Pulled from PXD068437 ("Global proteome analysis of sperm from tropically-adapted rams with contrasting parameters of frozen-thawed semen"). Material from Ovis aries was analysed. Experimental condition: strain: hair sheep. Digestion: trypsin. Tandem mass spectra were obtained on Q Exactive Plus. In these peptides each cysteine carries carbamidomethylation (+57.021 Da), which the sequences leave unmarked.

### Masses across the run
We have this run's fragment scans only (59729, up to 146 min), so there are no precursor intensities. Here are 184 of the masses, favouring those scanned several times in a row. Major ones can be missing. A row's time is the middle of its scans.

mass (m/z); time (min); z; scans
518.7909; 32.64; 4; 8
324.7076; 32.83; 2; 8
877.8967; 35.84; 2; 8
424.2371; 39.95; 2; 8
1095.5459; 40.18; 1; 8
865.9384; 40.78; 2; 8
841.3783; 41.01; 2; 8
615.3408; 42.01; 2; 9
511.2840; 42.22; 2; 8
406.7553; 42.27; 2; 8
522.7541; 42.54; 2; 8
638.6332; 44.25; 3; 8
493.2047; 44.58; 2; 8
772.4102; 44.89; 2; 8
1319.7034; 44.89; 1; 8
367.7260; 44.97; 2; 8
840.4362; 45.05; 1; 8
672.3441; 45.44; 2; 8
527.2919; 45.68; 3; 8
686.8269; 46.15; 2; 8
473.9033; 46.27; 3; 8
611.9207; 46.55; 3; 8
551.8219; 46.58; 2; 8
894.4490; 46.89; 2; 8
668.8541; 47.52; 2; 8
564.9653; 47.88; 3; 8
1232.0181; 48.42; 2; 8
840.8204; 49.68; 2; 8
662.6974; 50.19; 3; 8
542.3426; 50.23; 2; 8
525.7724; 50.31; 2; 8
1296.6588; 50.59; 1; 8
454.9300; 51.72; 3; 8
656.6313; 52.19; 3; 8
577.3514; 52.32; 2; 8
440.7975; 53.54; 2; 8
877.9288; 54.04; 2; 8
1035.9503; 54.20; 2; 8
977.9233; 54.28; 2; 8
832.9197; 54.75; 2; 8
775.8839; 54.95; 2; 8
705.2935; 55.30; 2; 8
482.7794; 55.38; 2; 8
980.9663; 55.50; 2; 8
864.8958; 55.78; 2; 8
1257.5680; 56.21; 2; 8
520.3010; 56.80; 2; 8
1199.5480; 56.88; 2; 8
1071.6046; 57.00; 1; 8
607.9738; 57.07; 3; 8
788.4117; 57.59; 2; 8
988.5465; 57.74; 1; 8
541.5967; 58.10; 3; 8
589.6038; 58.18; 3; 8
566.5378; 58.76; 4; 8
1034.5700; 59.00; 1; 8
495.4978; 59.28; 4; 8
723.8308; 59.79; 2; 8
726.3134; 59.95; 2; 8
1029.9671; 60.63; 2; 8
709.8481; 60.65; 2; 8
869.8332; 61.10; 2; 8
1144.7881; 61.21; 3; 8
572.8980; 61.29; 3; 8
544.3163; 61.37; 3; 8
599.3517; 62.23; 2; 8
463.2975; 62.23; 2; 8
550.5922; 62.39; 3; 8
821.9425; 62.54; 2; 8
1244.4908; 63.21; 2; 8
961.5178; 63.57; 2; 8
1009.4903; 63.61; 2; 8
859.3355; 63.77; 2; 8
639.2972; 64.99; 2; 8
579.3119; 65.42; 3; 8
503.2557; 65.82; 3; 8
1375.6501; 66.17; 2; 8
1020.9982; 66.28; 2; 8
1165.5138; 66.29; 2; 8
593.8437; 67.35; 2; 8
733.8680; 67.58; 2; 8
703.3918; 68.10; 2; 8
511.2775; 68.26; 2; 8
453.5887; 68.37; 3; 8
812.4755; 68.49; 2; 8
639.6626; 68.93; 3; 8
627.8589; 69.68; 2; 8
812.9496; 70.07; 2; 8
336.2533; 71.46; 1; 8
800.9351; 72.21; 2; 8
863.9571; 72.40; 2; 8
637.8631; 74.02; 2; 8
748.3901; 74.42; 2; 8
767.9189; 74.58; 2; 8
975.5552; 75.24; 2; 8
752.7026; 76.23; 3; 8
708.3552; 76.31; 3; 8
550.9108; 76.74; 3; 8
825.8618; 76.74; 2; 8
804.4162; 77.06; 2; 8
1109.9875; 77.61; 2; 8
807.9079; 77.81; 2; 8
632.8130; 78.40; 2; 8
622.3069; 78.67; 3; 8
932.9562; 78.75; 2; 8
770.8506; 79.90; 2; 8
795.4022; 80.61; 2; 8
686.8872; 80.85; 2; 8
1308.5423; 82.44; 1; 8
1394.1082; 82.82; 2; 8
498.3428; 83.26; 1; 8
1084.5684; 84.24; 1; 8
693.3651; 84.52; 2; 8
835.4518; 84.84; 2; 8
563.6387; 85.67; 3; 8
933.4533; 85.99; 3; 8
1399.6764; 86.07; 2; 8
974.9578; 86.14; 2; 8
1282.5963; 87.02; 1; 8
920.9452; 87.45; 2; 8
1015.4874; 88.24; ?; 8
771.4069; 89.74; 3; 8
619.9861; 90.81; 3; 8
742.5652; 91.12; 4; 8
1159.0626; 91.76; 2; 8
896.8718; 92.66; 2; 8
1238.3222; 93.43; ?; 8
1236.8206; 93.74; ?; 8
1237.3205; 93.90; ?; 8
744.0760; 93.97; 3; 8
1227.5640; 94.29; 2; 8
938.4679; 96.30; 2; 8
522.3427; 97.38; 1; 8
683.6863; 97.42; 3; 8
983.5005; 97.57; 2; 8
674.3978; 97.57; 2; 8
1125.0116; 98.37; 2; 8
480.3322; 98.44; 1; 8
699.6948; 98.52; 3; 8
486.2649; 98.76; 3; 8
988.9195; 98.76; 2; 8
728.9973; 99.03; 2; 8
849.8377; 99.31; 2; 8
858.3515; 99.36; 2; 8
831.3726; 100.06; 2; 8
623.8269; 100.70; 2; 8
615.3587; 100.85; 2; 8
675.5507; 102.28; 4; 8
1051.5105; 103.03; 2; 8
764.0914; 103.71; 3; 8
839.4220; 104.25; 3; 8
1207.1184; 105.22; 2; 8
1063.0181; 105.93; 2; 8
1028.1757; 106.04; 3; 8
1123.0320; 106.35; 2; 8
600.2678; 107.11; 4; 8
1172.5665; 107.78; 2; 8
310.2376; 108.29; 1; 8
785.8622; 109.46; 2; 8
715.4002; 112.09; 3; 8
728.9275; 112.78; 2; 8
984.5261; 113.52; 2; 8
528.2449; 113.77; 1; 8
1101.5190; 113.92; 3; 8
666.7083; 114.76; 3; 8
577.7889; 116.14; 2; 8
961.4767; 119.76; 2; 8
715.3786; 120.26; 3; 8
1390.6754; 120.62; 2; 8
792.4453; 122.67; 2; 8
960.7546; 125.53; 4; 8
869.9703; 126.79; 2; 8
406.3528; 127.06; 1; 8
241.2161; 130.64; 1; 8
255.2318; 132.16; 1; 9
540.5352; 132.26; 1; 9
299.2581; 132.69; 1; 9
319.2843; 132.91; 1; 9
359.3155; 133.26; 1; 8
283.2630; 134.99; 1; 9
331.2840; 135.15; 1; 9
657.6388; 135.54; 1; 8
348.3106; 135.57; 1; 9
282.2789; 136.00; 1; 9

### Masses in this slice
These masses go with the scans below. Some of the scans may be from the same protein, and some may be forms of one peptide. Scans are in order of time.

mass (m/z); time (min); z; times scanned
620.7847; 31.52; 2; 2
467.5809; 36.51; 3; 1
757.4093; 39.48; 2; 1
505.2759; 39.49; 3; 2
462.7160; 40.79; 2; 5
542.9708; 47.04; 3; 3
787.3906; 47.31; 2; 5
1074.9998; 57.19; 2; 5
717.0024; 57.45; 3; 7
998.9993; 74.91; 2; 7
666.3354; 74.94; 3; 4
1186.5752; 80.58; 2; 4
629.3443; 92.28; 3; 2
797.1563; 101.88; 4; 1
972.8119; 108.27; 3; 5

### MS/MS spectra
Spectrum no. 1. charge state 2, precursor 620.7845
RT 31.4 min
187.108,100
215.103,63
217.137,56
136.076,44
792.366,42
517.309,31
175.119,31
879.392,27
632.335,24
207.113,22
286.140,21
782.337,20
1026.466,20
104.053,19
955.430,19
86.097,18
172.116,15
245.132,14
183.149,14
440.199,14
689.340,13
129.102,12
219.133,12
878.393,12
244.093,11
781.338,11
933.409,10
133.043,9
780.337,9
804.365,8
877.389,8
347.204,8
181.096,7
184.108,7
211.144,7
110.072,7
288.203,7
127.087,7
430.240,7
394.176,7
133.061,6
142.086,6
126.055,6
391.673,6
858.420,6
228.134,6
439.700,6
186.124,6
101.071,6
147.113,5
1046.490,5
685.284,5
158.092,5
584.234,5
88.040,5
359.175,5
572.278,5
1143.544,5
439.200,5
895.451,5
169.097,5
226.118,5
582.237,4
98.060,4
Labelled peaks: y1 +R = 175.119; y2 +L = 288.203; y4 +TQ = 517.309; y5 +D = 632.335; y6 +C = 792.366; y7 +Y = 955.430; y8 +A = 1026.466; b2 +DV = 215.103; b3 +A = 286.140; y1-NH3 = 158.092; a1 = 88.040; a2 = 187.108; imm L/I = 86.097; imm Q = 101.071; imm C(cam) = 133.043; imm Y = 136.076
ID: DVAYCDTQLR
Confidence: 0.99
Lower-ranked matches: nothing close
Source protein: 5'-nucleotidase, cytosolic IB (NT5C1B, A0AC11BYX9)

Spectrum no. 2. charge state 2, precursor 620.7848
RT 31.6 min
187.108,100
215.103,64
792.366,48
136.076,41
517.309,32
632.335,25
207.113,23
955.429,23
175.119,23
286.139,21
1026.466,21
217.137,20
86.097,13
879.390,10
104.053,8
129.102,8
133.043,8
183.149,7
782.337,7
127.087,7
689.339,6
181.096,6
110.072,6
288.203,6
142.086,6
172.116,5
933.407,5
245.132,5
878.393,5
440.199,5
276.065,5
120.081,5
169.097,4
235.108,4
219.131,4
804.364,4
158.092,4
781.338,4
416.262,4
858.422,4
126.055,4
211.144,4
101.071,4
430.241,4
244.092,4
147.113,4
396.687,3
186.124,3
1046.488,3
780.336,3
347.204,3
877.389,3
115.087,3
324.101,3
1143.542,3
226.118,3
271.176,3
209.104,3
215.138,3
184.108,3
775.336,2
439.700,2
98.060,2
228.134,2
Same precursor as scan 1 and at about the same time. The peaks in common include scan 1's b3, y1, y2, y4, y5, y6, y7 and y8.
Labelled peaks: y1 +R = 175.119; y2 +L = 288.203; y3 +Q = 416.262; y4 +T = 517.309; y5 +D = 632.335; y6 +C = 792.366; y6^2 = 396.687; y7 +Y = 955.429; y8 +A = 1026.466; b2 +DV = 215.103; b3 +A = 286.139; y1-NH3 = 158.092; y2-NH3 = 271.176; y6-NH3 = 775.336; a2 = 187.108; internal-AY-CO = 207.113; internal-AY = 235.108; internal-CD = 276.065; internal-YC = 324.101; imm L/I = 86.097; imm Q = 101.071; imm C(cam) = 133.043; imm Y = 136.076
ID: DVAYCDTQLR
Confidence: 0.99
Lower-ranked matches: nothing close
Source protein: 5'-nucleotidase, cytosolic IB (NT5C1B, A0AC11BYX9)

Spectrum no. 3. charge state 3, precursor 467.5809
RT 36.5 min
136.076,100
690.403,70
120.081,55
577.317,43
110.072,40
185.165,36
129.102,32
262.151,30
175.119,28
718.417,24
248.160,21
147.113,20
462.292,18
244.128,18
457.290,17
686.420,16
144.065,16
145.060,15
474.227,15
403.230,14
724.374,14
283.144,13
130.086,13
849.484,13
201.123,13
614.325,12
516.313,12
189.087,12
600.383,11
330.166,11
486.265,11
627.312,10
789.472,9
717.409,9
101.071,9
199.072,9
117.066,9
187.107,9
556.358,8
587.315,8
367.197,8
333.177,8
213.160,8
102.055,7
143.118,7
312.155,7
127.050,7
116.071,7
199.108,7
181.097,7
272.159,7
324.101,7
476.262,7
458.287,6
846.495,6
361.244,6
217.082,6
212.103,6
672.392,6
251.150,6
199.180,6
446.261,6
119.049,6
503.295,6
Labelled peaks: y1 +R = 175.119; y3 +ID = 403.230; y4 +L = 516.313; y6 +GL = 686.420; y7 +Y = 849.484; imm H = 110.072; imm Y = 136.076
ID: NSVNHYGLLIDR
Confidence: 0.75
Lower-ranked matches: nothing close
Source protein: 5'-nucleotidase, cytosolic IB (NT5C1B, A0AC11BYX9), if the peptide is right

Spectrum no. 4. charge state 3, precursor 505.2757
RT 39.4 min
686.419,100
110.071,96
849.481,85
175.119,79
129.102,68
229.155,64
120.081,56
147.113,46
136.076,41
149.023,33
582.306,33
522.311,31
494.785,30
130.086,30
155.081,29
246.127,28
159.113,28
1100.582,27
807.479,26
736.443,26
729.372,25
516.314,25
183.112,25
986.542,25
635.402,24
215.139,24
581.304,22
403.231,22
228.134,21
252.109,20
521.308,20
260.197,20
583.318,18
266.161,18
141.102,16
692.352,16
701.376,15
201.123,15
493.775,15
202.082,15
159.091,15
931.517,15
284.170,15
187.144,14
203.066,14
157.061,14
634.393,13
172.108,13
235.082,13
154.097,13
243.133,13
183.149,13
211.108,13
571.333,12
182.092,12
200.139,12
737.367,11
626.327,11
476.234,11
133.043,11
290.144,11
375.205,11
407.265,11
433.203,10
Labelled peaks: y1 +R = 175.119; y2 +D = 290.144; y3 +I = 403.231; y4 +L = 516.314; y6 +GL = 686.419; y7 +Y = 849.481; y8 +H = 986.542; y8^2 = 493.775; y9 +N = 1100.582; b2 +IN = 228.134; y12-NH3^2 = 692.352; b2-NH3 = 211.108; a2 = 200.139; imm H = 110.071; imm Y = 136.076
ID: INSVNHYGLLIDR
Confidence: 0.99
Lower-ranked matches: nothing close
Source protein: 5'-nucleotidase, cytosolic IB (NT5C1B, A0AC11BYX9)

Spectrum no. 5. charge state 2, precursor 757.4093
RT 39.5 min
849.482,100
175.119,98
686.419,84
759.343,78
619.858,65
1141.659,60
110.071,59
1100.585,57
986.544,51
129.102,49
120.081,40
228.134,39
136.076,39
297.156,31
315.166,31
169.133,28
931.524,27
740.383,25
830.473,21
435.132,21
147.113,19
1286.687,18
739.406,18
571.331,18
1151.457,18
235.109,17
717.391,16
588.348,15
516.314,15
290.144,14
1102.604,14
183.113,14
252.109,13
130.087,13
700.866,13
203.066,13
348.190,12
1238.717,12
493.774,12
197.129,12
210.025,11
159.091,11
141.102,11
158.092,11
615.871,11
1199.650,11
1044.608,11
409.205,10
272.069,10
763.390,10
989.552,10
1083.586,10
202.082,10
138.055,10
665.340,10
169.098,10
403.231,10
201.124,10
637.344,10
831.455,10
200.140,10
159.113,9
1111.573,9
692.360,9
The same neutral mass as scan 4, in a different charge state and at about the same time. Recurring here: scan 4's y2, y3, y4, y6, y7, y8, y8^2 and y9.
Labelled peaks: y1 +R = 175.119; y2 +D = 290.144; y3 +I = 403.231; y4 +L = 516.314; y6 +GL = 686.419; y7 +Y = 849.482; y8 +H = 986.544; y8^2 = 493.774; y9 +N = 1100.585; y10 +V = 1199.650; y11 +S = 1286.687; y12^2 +N = 700.866; b2 +IN = 228.134; b3 +S = 315.166; b6 +VNH = 665.340; y1-NH3 = 158.092; y12-NH3^2 = 692.360; b3-H2O = 297.156; a2 = 200.140; a6 = 637.344; internal-NS = 202.082; internal-NH = 252.109; imm H = 110.071; imm Y = 136.076
ID: INSVNHYGLLIDR
Confidence: 0.99
Lower-ranked matches: nothing close
Source protein: 5'-nucleotidase, cytosolic IB (NT5C1B, A0AC11BYX9)

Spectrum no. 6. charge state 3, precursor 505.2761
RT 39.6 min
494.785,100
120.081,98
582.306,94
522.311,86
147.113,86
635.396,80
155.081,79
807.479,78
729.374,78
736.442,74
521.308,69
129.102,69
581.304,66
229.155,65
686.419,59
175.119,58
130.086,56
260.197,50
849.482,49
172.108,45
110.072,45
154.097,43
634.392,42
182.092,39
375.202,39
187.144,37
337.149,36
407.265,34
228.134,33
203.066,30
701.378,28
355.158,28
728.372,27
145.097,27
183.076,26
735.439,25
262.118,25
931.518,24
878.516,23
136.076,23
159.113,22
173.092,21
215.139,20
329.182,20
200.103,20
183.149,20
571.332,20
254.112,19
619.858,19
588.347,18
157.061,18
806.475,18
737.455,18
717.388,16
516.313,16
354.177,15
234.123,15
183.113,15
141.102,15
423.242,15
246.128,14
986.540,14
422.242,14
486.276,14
The same precursor as scan 4 and at about the same time. The peaks in common include that scan's b2, y1, y4, y6, y7 and y8.
Labelled peaks: y1 +R = 175.119; y4 +LID = 516.313; y6 +GL = 686.419; y7 +Y = 849.482; y8 +H = 986.540; b2 +IN = 228.134; imm H = 110.072; imm Y = 136.076
ID: INSVNHYGLLIDR
Confidence: 0.90
Lower-ranked matches: nothing close
Source protein: 5'-nucleotidase, cytosolic IB (NT5C1B, A0AC11BYX9)

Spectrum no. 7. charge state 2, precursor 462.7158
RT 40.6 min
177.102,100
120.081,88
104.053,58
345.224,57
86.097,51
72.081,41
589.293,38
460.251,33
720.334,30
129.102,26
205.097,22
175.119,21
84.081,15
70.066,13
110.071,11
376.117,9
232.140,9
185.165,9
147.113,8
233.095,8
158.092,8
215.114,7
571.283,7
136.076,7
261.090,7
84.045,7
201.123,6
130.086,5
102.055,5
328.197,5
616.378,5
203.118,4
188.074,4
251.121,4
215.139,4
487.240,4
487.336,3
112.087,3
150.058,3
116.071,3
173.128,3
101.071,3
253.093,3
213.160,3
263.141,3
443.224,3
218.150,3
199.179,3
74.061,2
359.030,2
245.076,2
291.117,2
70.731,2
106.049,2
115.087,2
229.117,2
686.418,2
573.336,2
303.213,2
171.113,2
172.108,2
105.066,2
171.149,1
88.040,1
Labelled peaks: y1 +R = 175.119; y2 +G = 232.140; y3 +L = 345.224; y4 +D = 460.251; y5 +E = 589.293; y6 +M = 720.334; b2 +GF = 205.097; y1-NH3 = 158.092; y2-NH3 = 215.114; y3-NH3 = 328.197; y4-NH3 = 443.224; y5-H2O = 571.283; a2 = 177.102; internal-LG = 171.113; internal-DL-CO = 201.123; internal-DL = 229.117; internal-ME-CO = 233.095; internal-ED = 245.076; internal-ME = 261.090; internal-MED = 376.117; imm E-H2O = 84.045; imm L/I = 86.097; imm D = 88.040; imm E = 102.055; imm M = 104.053; imm R-NH3 = 112.087; imm F = 120.081
ID: GFMEDLGR
Confidence: 0.99
Lower-ranked matches: nothing close
Source protein: 5'-nucleotidase, cytosolic IB (NT5C1B, A0AC11BYX9)

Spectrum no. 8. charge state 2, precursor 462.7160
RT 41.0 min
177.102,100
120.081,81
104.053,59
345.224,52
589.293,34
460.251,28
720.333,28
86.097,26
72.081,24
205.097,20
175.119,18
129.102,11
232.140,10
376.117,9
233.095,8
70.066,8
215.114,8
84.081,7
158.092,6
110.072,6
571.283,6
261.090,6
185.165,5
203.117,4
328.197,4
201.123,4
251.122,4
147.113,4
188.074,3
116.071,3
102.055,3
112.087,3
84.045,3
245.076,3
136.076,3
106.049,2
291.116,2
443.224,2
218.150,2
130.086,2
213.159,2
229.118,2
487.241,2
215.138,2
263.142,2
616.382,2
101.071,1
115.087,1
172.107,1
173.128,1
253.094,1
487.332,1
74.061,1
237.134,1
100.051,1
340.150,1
Same precursor as scan 7 and at about the same time. Recurring here: that scan's b2, y1, y2, y3, y4, y5 and y6.
Labelled peaks: y1 +R = 175.119; y2 +G = 232.140; y3 +L = 345.224; y4 +D = 460.251; y5 +E = 589.293; y6 +M = 720.333; b2 +GF = 205.097; y1-NH3 = 158.092; y2-NH3 = 215.114; y3-NH3 = 328.197; y4-NH3 = 443.224; y5-H2O = 571.283; a2 = 177.102; internal-DL-CO = 201.123; internal-DL = 229.118; internal-ME-CO = 233.095; internal-ED = 245.076; internal-ME = 261.090; internal-MED = 376.117; imm E-H2O = 84.045; imm L/I = 86.097; imm E = 102.055; imm M = 104.053; imm R-NH3 = 112.087; imm F = 120.081
ID: GFMEDLGR
Confidence: 0.99
Lower-ranked matches: nothing close
Source protein: 5'-nucleotidase, cytosolic IB (NT5C1B, A0AC11BYX9)

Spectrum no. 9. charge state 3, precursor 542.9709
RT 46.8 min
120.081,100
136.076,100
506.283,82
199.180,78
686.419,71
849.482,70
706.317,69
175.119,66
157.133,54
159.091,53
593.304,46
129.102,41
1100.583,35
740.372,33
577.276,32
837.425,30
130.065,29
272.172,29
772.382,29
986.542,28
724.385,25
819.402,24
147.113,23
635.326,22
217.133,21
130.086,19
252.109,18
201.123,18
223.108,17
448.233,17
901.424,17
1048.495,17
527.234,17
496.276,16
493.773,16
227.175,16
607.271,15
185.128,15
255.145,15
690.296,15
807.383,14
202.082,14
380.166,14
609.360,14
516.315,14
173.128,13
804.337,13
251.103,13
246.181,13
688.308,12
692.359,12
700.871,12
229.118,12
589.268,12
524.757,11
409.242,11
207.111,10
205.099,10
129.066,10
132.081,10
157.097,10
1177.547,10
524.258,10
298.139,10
Relative to scan 6, the neutral mass is about 113.08 Da heavier. Shared peaks include that scan's y1, y4, y6, y7 and y8.
Labelled peaks: y1 +R = 175.119; y4 +LID = 516.315; y6 +GL = 686.419; y7 +Y = 849.482; y8 +H = 986.542; y8^2 = 493.773; y9 +N = 1100.583; y12^2 +NSV = 700.871; b2 +LI = 227.175; y11-NH3^2 = 635.326; y12-NH3^2 = 692.359; a2 = 199.180; imm Y = 136.076
ID: LINSVNHYGLLIDR
Confidence: 0.99
Lower-ranked matches: nothing close
Source protein: 5'-nucleotidase, cytosolic IB (NT5C1B, A0AC11BYX9)
Further peaks fit a co-eluting peptide: AGHNFYNVDLSYVK [z=3] - b2 = 129.066; y1 = 147.113; y2 = 246.181; b4 = 380.166; y3 = 409.242; y4 = 496.276; b5 = 527.234; y5 = 609.360; b6 = 690.296; y6 = 724.385; b7 = 804.337

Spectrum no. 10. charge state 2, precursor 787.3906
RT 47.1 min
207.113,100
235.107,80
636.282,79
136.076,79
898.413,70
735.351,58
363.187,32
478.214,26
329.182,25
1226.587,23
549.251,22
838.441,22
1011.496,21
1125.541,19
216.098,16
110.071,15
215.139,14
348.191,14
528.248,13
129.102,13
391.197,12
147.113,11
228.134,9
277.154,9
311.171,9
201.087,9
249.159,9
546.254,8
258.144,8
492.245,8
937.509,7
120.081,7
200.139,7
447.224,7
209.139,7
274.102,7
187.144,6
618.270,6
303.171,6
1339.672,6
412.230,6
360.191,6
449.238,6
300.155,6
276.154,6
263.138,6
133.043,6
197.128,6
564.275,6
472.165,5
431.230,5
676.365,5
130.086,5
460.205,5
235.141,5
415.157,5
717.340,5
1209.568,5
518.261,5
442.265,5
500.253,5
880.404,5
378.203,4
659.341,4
Labelled peaks: y1 +K = 147.113; y2 +E = 276.154; y3 +S = 363.187; y4 +D = 478.214; y5 +A = 549.251; y6 +S = 636.282; y7 +V = 735.351; y8 +Y = 898.413; y9 +L = 1011.496; y10 +N = 1125.541; y11 +T = 1226.587; y12 +L = 1339.672; b2 +AY = 235.107; b3 +L = 348.191; b4 +T = 449.238; b6 +NL = 676.365; y1-H2O = 129.102; y1-NH3 = 130.086; y2-H2O = 258.144; y4-H2O = 460.205; y6-H2O = 618.270; y7-H2O = 717.340; y8-H2O = 880.404; y11-NH3 = 1209.568; b4-H2O = 431.230; b5-NH3 = 546.254; b6-NH3 = 659.341; a2 = 207.113; internal-LT-CO = 187.144; internal-LT-H2O = 197.128; internal-NL-CO = 200.139; internal-LT = 215.139; internal-TN = 216.098; internal-NL = 228.134; internal-YL-CO = 249.159; internal-YV = 263.138; internal-SAD = 274.102; internal-YL = 277.154; internal-LTN-H2O = 311.171; internal-LTN = 329.182; internal-YLT-H2O = 360.191; internal-YLT = 378.203; internal-NLY = 391.197; internal-LTNL = 442.265; internal-YLTN = 492.245; imm Y = 136.076
ID: AYLTNLYVSADSEK
Confidence: 0.99
Lower-ranked matches: nothing close
Source protein: 5'-nucleotidase, cytosolic IB (NT5C1B, A0AC11BYX9)

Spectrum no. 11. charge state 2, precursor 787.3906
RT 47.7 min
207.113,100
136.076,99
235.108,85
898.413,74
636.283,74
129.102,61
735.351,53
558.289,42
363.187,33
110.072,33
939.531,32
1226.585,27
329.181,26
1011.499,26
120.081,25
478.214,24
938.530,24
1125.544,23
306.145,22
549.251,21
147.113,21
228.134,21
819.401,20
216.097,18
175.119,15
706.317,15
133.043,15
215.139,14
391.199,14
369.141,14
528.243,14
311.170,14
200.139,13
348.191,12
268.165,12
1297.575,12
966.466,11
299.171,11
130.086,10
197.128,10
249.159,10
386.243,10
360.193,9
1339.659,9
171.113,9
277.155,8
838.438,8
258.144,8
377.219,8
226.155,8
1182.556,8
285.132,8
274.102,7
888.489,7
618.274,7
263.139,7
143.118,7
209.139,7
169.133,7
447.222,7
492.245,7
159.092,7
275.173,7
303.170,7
The same precursor as scan 10. The peaks in common include that scan's y4, y5, y6, y7, y8, y9, y10 and y11.
Labelled peaks: y1 +K = 147.113; y3 +SE = 363.187; y4 +D = 478.214; y5 +A = 549.251; y6 +S = 636.283; y7 +V = 735.351; y8 +Y = 898.413; y9 +L = 1011.499; y10 +N = 1125.544; y11 +T = 1226.585; b2 +AY = 235.108; b3 +L = 348.191; y1-H2O = 129.102; y1-NH3 = 130.086; y2-H2O = 258.144; y6-H2O = 618.274; a2 = 207.113; internal-LT-H2O = 197.128; internal-NL-CO = 200.139; internal-LT = 215.139; internal-TN = 216.097; internal-NL = 228.134; internal-YL-CO = 249.159; internal-YV = 263.139; internal-SAD = 274.102; internal-YL = 277.155; internal-LTN-H2O = 311.170; internal-LTN = 329.181; internal-NLY = 391.199; internal-YLTN = 492.245; imm Y = 136.076
ID: AYLTNLYVSADSEK
Confidence: 0.99
Lower-ranked matches: nothing close
Source protein: 5'-nucleotidase, cytosolic IB (NT5C1B, A0AC11BYX9)

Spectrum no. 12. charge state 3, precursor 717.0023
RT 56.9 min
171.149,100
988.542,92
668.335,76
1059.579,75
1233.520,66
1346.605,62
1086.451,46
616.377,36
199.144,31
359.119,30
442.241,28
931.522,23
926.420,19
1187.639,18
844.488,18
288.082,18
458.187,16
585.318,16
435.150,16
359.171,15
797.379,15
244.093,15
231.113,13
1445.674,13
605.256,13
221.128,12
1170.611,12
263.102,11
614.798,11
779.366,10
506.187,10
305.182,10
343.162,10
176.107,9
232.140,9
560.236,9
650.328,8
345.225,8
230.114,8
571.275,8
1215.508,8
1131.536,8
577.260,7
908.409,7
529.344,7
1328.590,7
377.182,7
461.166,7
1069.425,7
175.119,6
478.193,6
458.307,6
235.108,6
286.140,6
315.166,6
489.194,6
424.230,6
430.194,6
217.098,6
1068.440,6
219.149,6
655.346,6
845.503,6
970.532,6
Labelled peaks: y3 +GTK = 305.182; y4 +H = 442.241; y6 +PE = 668.335; y7 +E = 797.379; y8 +E = 926.420; y9 +C = 1086.451; y10 +F = 1233.520; y11 +L = 1346.605; y12 +V = 1445.674; b2 +VV = 199.144; y4-H2O = 424.230; y6-H2O = 650.328; y7-H2O = 779.366; y8-H2O = 908.409; y9-H2O = 1068.440; y9-NH3 = 1069.425; y10-H2O = 1215.508; y11-H2O = 1328.590; a2 = 171.149; internal-FD-CO = 235.108; internal-GDA = 244.093; internal-FD = 263.102; internal-DAV = 286.140; internal-DGD = 288.082; internal-GDAV = 343.162; internal-DGDA = 359.119; internal-FDGD = 435.150
ID: VVFDGDAVLFCEEPEHGTK
Confidence: 0.99
Lower-ranked matches: nothing close
Source protein: 5'-nucleotidase, cytosolic IB (NT5C1B, A0AC11BYX9)

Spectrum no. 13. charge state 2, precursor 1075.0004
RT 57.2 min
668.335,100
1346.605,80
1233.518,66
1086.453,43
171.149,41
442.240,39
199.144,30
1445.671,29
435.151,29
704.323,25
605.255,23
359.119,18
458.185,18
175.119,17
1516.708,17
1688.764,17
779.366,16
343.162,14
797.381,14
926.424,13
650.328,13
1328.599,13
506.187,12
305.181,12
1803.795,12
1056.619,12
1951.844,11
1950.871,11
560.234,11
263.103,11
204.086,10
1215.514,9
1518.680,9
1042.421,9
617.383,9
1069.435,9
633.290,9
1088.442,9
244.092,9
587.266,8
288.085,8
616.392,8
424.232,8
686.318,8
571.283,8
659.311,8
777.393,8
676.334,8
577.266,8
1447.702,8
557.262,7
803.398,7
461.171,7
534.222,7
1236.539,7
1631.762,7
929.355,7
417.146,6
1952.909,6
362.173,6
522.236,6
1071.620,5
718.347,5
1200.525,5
Same neutral mass as scan 12, at another charge and at about the same time. Shared peaks include scan 12's y4, y6, y7, y8, y9, y10, y11 and y12.
Labelled peaks: y3 +GTK = 305.181; y4 +H = 442.240; y5 +E = 571.283; y6 +P = 668.335; y7 +E = 797.381; y8 +E = 926.424; y9 +C = 1086.453; y10 +F = 1233.518; y11 +L = 1346.605; y12 +V = 1445.671; y13 +A = 1516.708; y14 +D = 1631.762; y15 +G = 1688.764; y16 +D = 1803.795; y17 +F = 1950.871; b2 +VV = 199.144; b6 = 633.290; b7 +A = 704.323; b8 +V = 803.398; y4-H2O = 424.232; y6-H2O = 650.328; y7-H2O = 779.366; y9-NH3 = 1069.435; y10-H2O = 1215.514; y11-H2O = 1328.599; b7-H2O = 686.318; a2 = 171.149; a7 = 676.334; internal-GDA = 244.092; internal-FD = 263.103; internal-DGD = 288.085; internal-GDAV = 343.162; internal-DGDA = 359.119; internal-VFD = 362.173; internal-FDGD = 435.151
ID: VVFDGDAVLFCEEPEHGTK
Confidence: 0.99
Lower-ranked matches: nothing close
Source protein: 5'-nucleotidase, cytosolic IB (NT5C1B, A0AC11BYX9)

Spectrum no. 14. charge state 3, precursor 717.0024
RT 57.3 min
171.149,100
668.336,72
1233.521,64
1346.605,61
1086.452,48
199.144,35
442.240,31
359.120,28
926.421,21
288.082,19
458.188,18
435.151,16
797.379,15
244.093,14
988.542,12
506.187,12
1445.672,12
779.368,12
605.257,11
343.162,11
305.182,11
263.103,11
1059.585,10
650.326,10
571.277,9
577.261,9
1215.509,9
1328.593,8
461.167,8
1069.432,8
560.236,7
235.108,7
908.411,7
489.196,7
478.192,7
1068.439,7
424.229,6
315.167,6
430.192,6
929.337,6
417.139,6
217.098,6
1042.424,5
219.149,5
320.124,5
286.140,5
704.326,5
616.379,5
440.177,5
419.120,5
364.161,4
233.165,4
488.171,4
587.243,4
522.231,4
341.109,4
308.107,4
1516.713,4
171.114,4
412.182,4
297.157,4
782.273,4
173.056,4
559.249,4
The same precursor as scan 12 and at about the same time. The peaks in common include scan 12's y4, y6, y7, y8, y9, y10, y11 and y12.
Labelled peaks: y3 +GTK = 305.182; y4 +H = 442.240; y6 +PE = 668.336; y7 +E = 797.379; y8 +E = 926.421; y9 +C = 1086.452; y10 +F = 1233.521; y11 +L = 1346.605; y12 +V = 1445.672; y13 +A = 1516.713; b2 +VV = 199.144; b7 = 704.326; y4-H2O = 424.229; y6-H2O = 650.326; y7-H2O = 779.368; y8-H2O = 908.411; y9-H2O = 1068.439; y9-NH3 = 1069.432; y10-H2O = 1215.509; y11-H2O = 1328.593; a2 = 171.149; internal-AV = 171.114; internal-DG = 173.056; internal-FD-CO = 235.108; internal-GDA = 244.093; internal-FD = 263.103; internal-DAV = 286.140; internal-DGD = 288.082; internal-FC = 308.107; internal-FDG = 320.124; internal-GDAV = 343.162; internal-DGDA = 359.120; internal-PEH = 364.161; internal-CEE = 419.120; internal-FDGD = 435.151; internal-PEHGT = 522.231
ID: VVFDGDAVLFCEEPEHGTK
Confidence: 0.99
Lower-ranked matches: nothing close
Source protein: 5'-nucleotidase, cytosolic IB (NT5C1B, A0AC11BYX9)

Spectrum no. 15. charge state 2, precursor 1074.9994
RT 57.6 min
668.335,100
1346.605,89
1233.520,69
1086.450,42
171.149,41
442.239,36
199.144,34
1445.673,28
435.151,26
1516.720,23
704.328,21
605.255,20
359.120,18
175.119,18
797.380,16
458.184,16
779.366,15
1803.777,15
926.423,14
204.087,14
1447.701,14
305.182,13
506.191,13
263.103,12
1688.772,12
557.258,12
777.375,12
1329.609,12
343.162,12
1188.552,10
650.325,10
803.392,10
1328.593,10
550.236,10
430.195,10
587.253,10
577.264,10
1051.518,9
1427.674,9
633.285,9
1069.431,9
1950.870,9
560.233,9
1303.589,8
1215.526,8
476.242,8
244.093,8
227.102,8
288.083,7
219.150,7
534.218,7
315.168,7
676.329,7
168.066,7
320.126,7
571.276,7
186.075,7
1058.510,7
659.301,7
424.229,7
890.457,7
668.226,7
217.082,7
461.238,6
Same neutral mass as scan 12, at another charge. Shared peaks include scan 12's y4, y6, y7, y8, y9, y10, y11 and y12.
Labelled peaks: y3 +GTK = 305.182; y4 +H = 442.239; y5 +E = 571.276; y6 +P = 668.335; y7 +E = 797.380; y8 +E = 926.423; y9 +C = 1086.450; y10 +F = 1233.520; y11 +L = 1346.605; y12 +V = 1445.673; y13 +A = 1516.720; y15 +GD = 1688.772; y16 +D = 1803.777; y17 +F = 1950.870; b2 +VV = 199.144; b4 +FD = 461.238; b6 +GD = 633.285; b7 +A = 704.328; b8 +V = 803.392; y4-H2O = 424.229; y6-H2O = 650.325; y7-H2O = 779.366; y9-NH3 = 1069.431; y10-H2O = 1215.526; y11-H2O = 1328.593; y12-H2O = 1427.674; a2 = 171.149; a7 = 676.329; internal-EP = 227.102; internal-GDA = 244.093; internal-FD = 263.103; internal-DGD = 288.083; internal-FDG = 320.126; internal-GDAV = 343.162; internal-DGDA = 359.120; internal-FDGD = 435.151; internal-LFCE = 550.236
ID: VVFDGDAVLFCEEPEHGTK
Confidence: 0.99
Lower-ranked matches: nothing close
Source protein: 5'-nucleotidase, cytosolic IB (NT5C1B, A0AC11BYX9)

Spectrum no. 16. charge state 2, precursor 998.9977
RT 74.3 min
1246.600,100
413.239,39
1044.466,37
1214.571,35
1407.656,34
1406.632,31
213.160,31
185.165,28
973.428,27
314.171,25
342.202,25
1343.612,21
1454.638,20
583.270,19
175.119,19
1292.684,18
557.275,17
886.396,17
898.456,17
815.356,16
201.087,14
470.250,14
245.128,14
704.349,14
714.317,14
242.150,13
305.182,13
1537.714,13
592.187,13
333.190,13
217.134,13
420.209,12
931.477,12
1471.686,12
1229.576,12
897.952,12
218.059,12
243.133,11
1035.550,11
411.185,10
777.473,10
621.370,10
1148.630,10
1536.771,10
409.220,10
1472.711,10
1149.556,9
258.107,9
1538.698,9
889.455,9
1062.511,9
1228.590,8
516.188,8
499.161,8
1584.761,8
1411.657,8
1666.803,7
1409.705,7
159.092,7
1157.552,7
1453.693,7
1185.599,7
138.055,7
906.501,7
Labelled peaks: y3 +SAK = 305.182; y4 +D = 420.209; y5 +Y = 583.270; y6 +M = 714.317; y7 +T = 815.356; y8 +A = 886.396; y9 +S = 973.428; y10 +A = 1044.466; y11 +I = 1157.552; y12 +G = 1214.571; y13 +E = 1343.612; y15 +IQ = 1584.761; b2 +VL = 213.160; b3 +E = 342.202; b4 +A = 413.239; y14-NH3 = 1454.638; a2 = 185.165; internal-GIA = 242.150; internal-LEA = 314.171
ID: VLEAIQEGIASATMYDSAK
Confidence: 0.99
Lower-ranked matches: nothing close
Source protein: 5'-nucleotidase, cytosolic IB (NT5C1B, A0AC11BYX9)
Further peaks fit a co-eluting peptide: LSQEEDGSLEEGVVIYAR [z=2] - y1 = 175.119; y3 = 409.220; y5 = 621.370; y8 = 906.501; y9 = 1035.550; y10 = 1148.630; y12 = 1292.684

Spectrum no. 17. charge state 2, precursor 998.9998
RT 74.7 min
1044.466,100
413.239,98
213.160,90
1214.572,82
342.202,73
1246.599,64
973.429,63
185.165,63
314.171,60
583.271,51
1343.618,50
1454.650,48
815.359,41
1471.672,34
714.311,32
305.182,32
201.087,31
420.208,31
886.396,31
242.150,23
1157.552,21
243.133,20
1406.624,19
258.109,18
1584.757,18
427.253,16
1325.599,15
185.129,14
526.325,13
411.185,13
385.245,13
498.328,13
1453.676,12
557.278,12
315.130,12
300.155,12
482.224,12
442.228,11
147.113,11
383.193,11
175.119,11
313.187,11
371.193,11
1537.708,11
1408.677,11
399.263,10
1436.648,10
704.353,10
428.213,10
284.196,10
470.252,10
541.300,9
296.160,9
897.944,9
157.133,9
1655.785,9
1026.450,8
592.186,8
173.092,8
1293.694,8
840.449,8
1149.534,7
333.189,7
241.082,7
Same precursor as scan 16 and at about the same time. Shared peaks include that scan's y7, y8, y9, y10, y11, y12, y13 and y15.
Labelled peaks: y1 +K = 147.113; y3 +SA = 305.182; y4 +D = 420.208; y5 +Y = 583.271; y6 +M = 714.311; y7 +T = 815.359; y8 +A = 886.396; y9 +S = 973.429; y10 +A = 1044.466; y11 +I = 1157.552; y12 +G = 1214.572; y13 +E = 1343.618; y14 +Q = 1471.672; y15 +I = 1584.757; y16 +A = 1655.785; b2 +VL = 213.160; b3 +E = 342.202; b4 +A = 413.239; b5 +I = 526.325; b8 +QEG = 840.449; y10-H2O = 1026.450; y13-H2O = 1325.599; y14-NH3 = 1454.650; a2 = 185.165; a4 = 385.245; a5 = 498.328; internal-AI-CO = 157.133; internal-AT = 173.092; internal-AI = 185.129; internal-EA = 201.087; internal-IQ = 242.150; internal-LE = 243.133; internal-QE = 258.109; internal-LEA-H2O = 296.160; internal-EGI = 300.155; internal-AIQ = 313.187; internal-LEA = 314.171; internal-QEG = 315.130; internal-IQE = 371.193; internal-LEAI = 427.253; internal-IQEG = 428.213; internal-EAIQ = 442.228
ID: VLEAIQEGIASATMYDSAK
Confidence: 0.99
Lower-ranked matches: nothing close
Source protein: 5'-nucleotidase, cytosolic IB (NT5C1B, A0AC11BYX9)

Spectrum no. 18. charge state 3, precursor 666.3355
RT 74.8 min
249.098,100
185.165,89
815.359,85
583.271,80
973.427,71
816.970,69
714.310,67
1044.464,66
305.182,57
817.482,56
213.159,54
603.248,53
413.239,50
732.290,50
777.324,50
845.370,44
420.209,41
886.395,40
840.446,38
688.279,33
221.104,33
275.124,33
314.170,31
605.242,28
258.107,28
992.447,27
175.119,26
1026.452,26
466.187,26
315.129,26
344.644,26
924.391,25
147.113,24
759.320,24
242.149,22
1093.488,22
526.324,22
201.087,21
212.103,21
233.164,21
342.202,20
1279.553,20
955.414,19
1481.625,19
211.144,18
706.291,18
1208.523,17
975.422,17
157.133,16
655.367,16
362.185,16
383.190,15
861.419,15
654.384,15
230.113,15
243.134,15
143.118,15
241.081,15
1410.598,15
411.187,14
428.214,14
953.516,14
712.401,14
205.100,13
Same neutral mass as scan 17, at another charge and at about the same time. Shared peaks include that scan's y3, y4, y5, y6, y7, y8, y9 and y10.
Labelled peaks: y1 +K = 147.113; y3 +SA = 305.182; y4 +D = 420.209; y5 +Y = 583.271; y6 +M = 714.310; y7 +T = 815.359; y8 +A = 886.395; y9 +S = 973.427; y10 +A = 1044.464; b2 +VL = 213.159; b3 +E = 342.202; b4 +A = 413.239; b5 +I = 526.324; b6 +Q = 654.384; b8 +EG = 840.446; y9-H2O = 955.414; y10-H2O = 1026.452; a2 = 185.165; internal-EA = 201.087; internal-ASA-H2O = 212.103; internal-ASA = 230.113; internal-IQ = 242.149; internal-LE = 243.134; internal-QE = 258.107; internal-LEA = 314.170; internal-QEG = 315.129; internal-IQEG = 428.214
ID: VLEAIQEGIASATMYDSAK
Confidence: 0.99
Lower-ranked matches: nothing close
Source protein: 5'-nucleotidase, cytosolic IB (NT5C1B, A0AC11BYX9)

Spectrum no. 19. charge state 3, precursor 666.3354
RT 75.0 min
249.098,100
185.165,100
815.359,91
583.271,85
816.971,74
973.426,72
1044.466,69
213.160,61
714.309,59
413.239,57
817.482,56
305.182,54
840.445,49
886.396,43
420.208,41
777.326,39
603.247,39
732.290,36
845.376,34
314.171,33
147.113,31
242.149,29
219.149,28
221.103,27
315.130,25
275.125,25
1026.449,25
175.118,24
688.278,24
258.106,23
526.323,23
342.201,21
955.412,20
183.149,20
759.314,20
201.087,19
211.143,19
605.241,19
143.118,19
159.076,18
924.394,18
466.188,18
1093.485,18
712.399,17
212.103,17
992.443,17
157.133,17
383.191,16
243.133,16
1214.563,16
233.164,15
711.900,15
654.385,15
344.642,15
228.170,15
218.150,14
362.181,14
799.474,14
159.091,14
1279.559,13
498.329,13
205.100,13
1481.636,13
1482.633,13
The same precursor as scan 18 and at about the same time. The peaks in common include that scan's y3, y4, y5, y6, y7, y8, y9 and y10.
Labelled peaks: y1 +K = 147.113; y2 +A = 218.150; y3 +S = 305.182; y4 +D = 420.208; y5 +Y = 583.271; y6 +M = 714.309; y7 +T = 815.359; y8 +A = 886.396; y9 +S = 973.426; y10 +A = 1044.466; y12 +GI = 1214.563; b2 +VL = 213.160; b3 +E = 342.201; b4 +A = 413.239; b5 +I = 526.323; b6 +Q = 654.385; b8 +EG = 840.445; y9-H2O = 955.412; y10-H2O = 1026.449; a2 = 185.165; a5 = 498.329; internal-AS = 159.076; internal-EA = 201.087; internal-IQ = 242.149; internal-LE = 243.133; internal-QE = 258.106; internal-LEA = 314.171; internal-QEG = 315.130
ID: VLEAIQEGIASATMYDSAK
Confidence: 0.99
Lower-ranked matches: nothing close
Source protein: 5'-nucleotidase, cytosolic IB (NT5C1B, A0AC11BYX9)

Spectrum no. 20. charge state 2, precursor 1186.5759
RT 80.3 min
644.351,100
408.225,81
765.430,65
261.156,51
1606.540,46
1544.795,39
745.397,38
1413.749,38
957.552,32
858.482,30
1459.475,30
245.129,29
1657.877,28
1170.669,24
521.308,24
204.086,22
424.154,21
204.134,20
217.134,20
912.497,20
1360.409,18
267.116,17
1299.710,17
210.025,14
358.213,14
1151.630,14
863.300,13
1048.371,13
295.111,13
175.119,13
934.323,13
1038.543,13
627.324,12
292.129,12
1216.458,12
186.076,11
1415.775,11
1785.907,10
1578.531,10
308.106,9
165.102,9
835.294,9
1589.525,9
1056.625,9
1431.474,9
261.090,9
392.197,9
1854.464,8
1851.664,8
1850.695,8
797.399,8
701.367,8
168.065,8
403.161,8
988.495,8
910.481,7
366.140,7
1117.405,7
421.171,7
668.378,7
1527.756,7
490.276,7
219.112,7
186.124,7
Labelled peaks: y1 +R = 175.119; y4 +PAF = 490.276; y6 +PG = 644.351; y7 +T = 745.397; y8 +L = 858.482; y9 +V = 957.552; y10 +V = 1056.625; y11 +N = 1170.669; y12 +E = 1299.710; y13 +N = 1413.749; y14 +M = 1544.795; y15 +L = 1657.877; y16 +Q = 1785.907; b2 +YM = 295.111; b3 +E = 424.154; y6-NH3 = 627.324; y14-NH3 = 1527.756; a2 = 267.116; internal-EYQ-H2O = 403.161; internal-EYQ = 421.171
ID: YMEYQLMNENVVLTPGPAFR
Confidence: 0.99
Lower-ranked matches: nothing close
Source protein: 5'-nucleotidase, cytosolic IB (NT5C1B, A0AC11BYX9)

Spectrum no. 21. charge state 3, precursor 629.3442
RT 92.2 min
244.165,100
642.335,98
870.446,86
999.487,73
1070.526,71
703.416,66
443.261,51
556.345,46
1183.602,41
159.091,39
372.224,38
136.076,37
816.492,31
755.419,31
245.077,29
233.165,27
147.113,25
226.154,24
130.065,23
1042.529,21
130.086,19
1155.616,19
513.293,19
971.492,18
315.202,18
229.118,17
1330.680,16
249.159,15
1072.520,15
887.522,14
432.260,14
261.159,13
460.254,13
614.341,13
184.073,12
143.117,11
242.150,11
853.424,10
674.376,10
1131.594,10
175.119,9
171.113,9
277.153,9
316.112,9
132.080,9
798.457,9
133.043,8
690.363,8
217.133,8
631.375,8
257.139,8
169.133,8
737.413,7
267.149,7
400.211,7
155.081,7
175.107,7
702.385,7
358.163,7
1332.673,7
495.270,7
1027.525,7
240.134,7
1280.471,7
Labelled peaks: y1 +K = 147.113; y2 +P = 244.165; y3 +A = 315.202; y4 +G = 372.224; y5 +A = 443.261; y6 +L = 556.345; y7 +F = 703.416; y8 +L = 816.492; y11 +DEA = 1131.594; b3 +RWG = 400.211; b4 +L = 513.293; b5 +E = 642.335; b6 +I = 755.419; b7 +D = 870.446; b8 +E = 999.487; b9 +A = 1070.526; b10 +L = 1183.602; b11 +F = 1330.680; y1-NH3 = 130.086; y2-H2O = 226.154; b6-H2O = 737.413; b7-NH3 = 853.424; a5 = 614.341; a8 = 971.492; a9 = 1042.529; a10 = 1155.616; internal-GL-CO = 143.117; internal-GL = 171.113; internal-ID = 229.118; internal-LF-CO = 233.165; internal-LAG = 242.150; internal-DE = 245.077; internal-LF = 261.159; internal-DEA = 316.112; internal-EID = 358.163; imm W = 159.091
ID: RWGLEIDEALFLAGAPK
Confidence: 0.99
Lower-ranked matches: nothing close
Source protein: 5'-nucleotidase, cytosolic IB (NT5C1B, A0AC11BYX9)

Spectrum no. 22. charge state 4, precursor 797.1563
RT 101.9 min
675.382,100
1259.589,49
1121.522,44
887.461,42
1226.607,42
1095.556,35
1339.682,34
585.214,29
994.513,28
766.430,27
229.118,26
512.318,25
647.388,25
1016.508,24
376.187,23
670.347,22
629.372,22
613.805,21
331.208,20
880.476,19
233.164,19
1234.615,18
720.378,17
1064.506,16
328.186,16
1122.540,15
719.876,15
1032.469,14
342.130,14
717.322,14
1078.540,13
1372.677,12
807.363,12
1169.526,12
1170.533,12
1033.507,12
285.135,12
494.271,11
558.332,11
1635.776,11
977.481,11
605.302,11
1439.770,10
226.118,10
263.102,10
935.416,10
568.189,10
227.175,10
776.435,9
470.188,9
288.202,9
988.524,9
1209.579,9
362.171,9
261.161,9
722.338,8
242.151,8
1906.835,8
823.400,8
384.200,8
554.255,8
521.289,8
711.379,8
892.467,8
Labelled peaks: y3 +GVR = 331.208; y5 +QV = 558.332; y6 +A = 629.372; y7 +H = 766.430; y8 +N = 880.476; y9 +N = 994.513; y10 +T = 1095.556; y11 +M = 1226.607; y11^2 = 613.805; y12 +L = 1339.682; y12^2 = 670.347; y13^2 +V = 719.876; y14^2 +I = 776.435; b4 = 512.318; b5 +Y = 675.382; b7 +PD = 887.461; b8 +E = 1016.508; b10 +QD = 1259.589; b11 +L = 1372.677; y9-NH3 = 977.481; y10-NH3 = 1078.540; y11-NH3 = 1209.579; y11-NH3^2 = 605.302; y13-NH3^2 = 711.379; a5 = 647.388; internal-DL = 229.118; internal-LF-CO = 233.164; internal-LF = 261.161; internal-FD = 263.102; internal-DIV = 328.186; internal-PDE = 342.130; internal-DLF = 376.187; internal-PDEQ = 470.188; internal-PDEQD = 585.214; y13^2 13C = 720.378
ID: LRELYPDEQDLFDIVLMTNNHAQVGVR
Confidence: 0.99
Lower-ranked matches: nothing close
Source protein: 5'-nucleotidase, cytosolic IB (NT5C1B, A0AC11BYX9)

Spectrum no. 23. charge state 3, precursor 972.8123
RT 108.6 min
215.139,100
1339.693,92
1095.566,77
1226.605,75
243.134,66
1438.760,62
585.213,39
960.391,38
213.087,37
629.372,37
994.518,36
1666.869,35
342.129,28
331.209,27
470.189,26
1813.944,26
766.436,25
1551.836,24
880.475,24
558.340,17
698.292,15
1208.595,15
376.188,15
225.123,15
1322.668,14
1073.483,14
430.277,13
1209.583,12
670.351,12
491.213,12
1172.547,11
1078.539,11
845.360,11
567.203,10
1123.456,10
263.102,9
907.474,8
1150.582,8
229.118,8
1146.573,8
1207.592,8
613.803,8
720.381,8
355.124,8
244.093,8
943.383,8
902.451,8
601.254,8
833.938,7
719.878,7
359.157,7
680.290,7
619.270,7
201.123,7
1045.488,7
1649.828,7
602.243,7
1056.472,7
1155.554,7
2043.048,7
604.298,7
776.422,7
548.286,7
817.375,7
Relative to scan 22, the neutral mass is about 269.18 Da lighter. Recurring here: scan 22's y9, y10, y11, y11^2, y12, y12^2, y13^2 and y14^2. Moved by the same mass: scan 22's b4 to 243.134 (b2 here).
Labelled peaks: y3 +GVR = 331.209; y4 +V = 430.277; y5 +Q = 558.340; y6 +A = 629.372; y7 +H = 766.436; y8 +N = 880.475; y9 +N = 994.518; y10 +T = 1095.566; y10^2 = 548.286; y11 +M = 1226.605; y11^2 = 613.803; y12 +L = 1339.693; y12^2 = 670.351; y13 +V = 1438.760; y13^2 = 719.878; y14 +I = 1551.836; y14^2 = 776.422; y15 +D = 1666.869; y15^2 = 833.938; y16 +F = 1813.944; y16^2 = 907.474; y21^2 = 1207.592; b2 +EL = 243.134; y10-NH3 = 1078.539; y11-H2O = 1208.595; y11-NH3 = 1209.583; y12-NH3 = 1322.668; b2-H2O = 225.123; a2 = 215.139; internal-DL-CO = 201.123; internal-PD = 213.087; internal-DL = 229.118; internal-QD = 244.093; internal-FD = 263.102; internal-PDE = 342.129; internal-DLF = 376.188; internal-PDEQ = 470.189; internal-DLFD = 491.213; internal-PDEQD = 585.213; y13^2 13C = 720.381
ID: ELYPDEQDLFDIVLMTNNHAQVGVR
Confidence: 0.99
Lower-ranked matches: nothing close
Source protein: 5'-nucleotidase, cytosolic IB (NT5C1B, A0AC11BYX9)

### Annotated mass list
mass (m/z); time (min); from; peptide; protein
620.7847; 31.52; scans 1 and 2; DVAYCDTQLR; NT5C1B
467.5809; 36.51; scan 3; NSVNHYGLLIDR (uncertain); NT5C1B, if the peptide is right
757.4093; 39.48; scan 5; INSVNHYGLLIDR; NT5C1B
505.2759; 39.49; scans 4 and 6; INSVNHYGLLIDR; NT5C1B
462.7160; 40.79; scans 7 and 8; GFMEDLGR; NT5C1B
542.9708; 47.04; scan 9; LINSVNHYGLLIDR; NT5C1B
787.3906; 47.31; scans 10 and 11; AYLTNLYVSADSEK; NT5C1B
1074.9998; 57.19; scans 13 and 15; VVFDGDAVLFCEEPEHGTK; NT5C1B
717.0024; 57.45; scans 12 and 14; VVFDGDAVLFCEEPEHGTK; NT5C1B
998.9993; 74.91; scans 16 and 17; VLEAIQEGIASATMYDSAK; NT5C1B
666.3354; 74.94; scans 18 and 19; VLEAIQEGIASATMYDSAK; NT5C1B
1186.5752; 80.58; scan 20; YMEYQLMNENVVLTPGPAFR; NT5C1B
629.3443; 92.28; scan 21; RWGLEIDEALFLAGAPK; NT5C1B
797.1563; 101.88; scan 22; LRELYPDEQDLFDIVLMTNNHAQVGVR; NT5C1B
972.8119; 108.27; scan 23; ELYPDEQDLFDIVLMTNNHAQVGVR; NT5C1B

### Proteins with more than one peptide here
- Scans 1, 2, 4, 5, 6, 7, 8, 9, 10, 11, 12, 13, 14, 15, 16, 17, 18, 19, 20, 21, 22 and 23: 11 peptides of 5'-nucleotidase, cytosolic IB (NT5C1B, A0AC11BYX9). These scans cover residues 342-361, 373-413, 428-489, 515-522 and 561-577 of its 617 residues. Scan 3 may belong here too.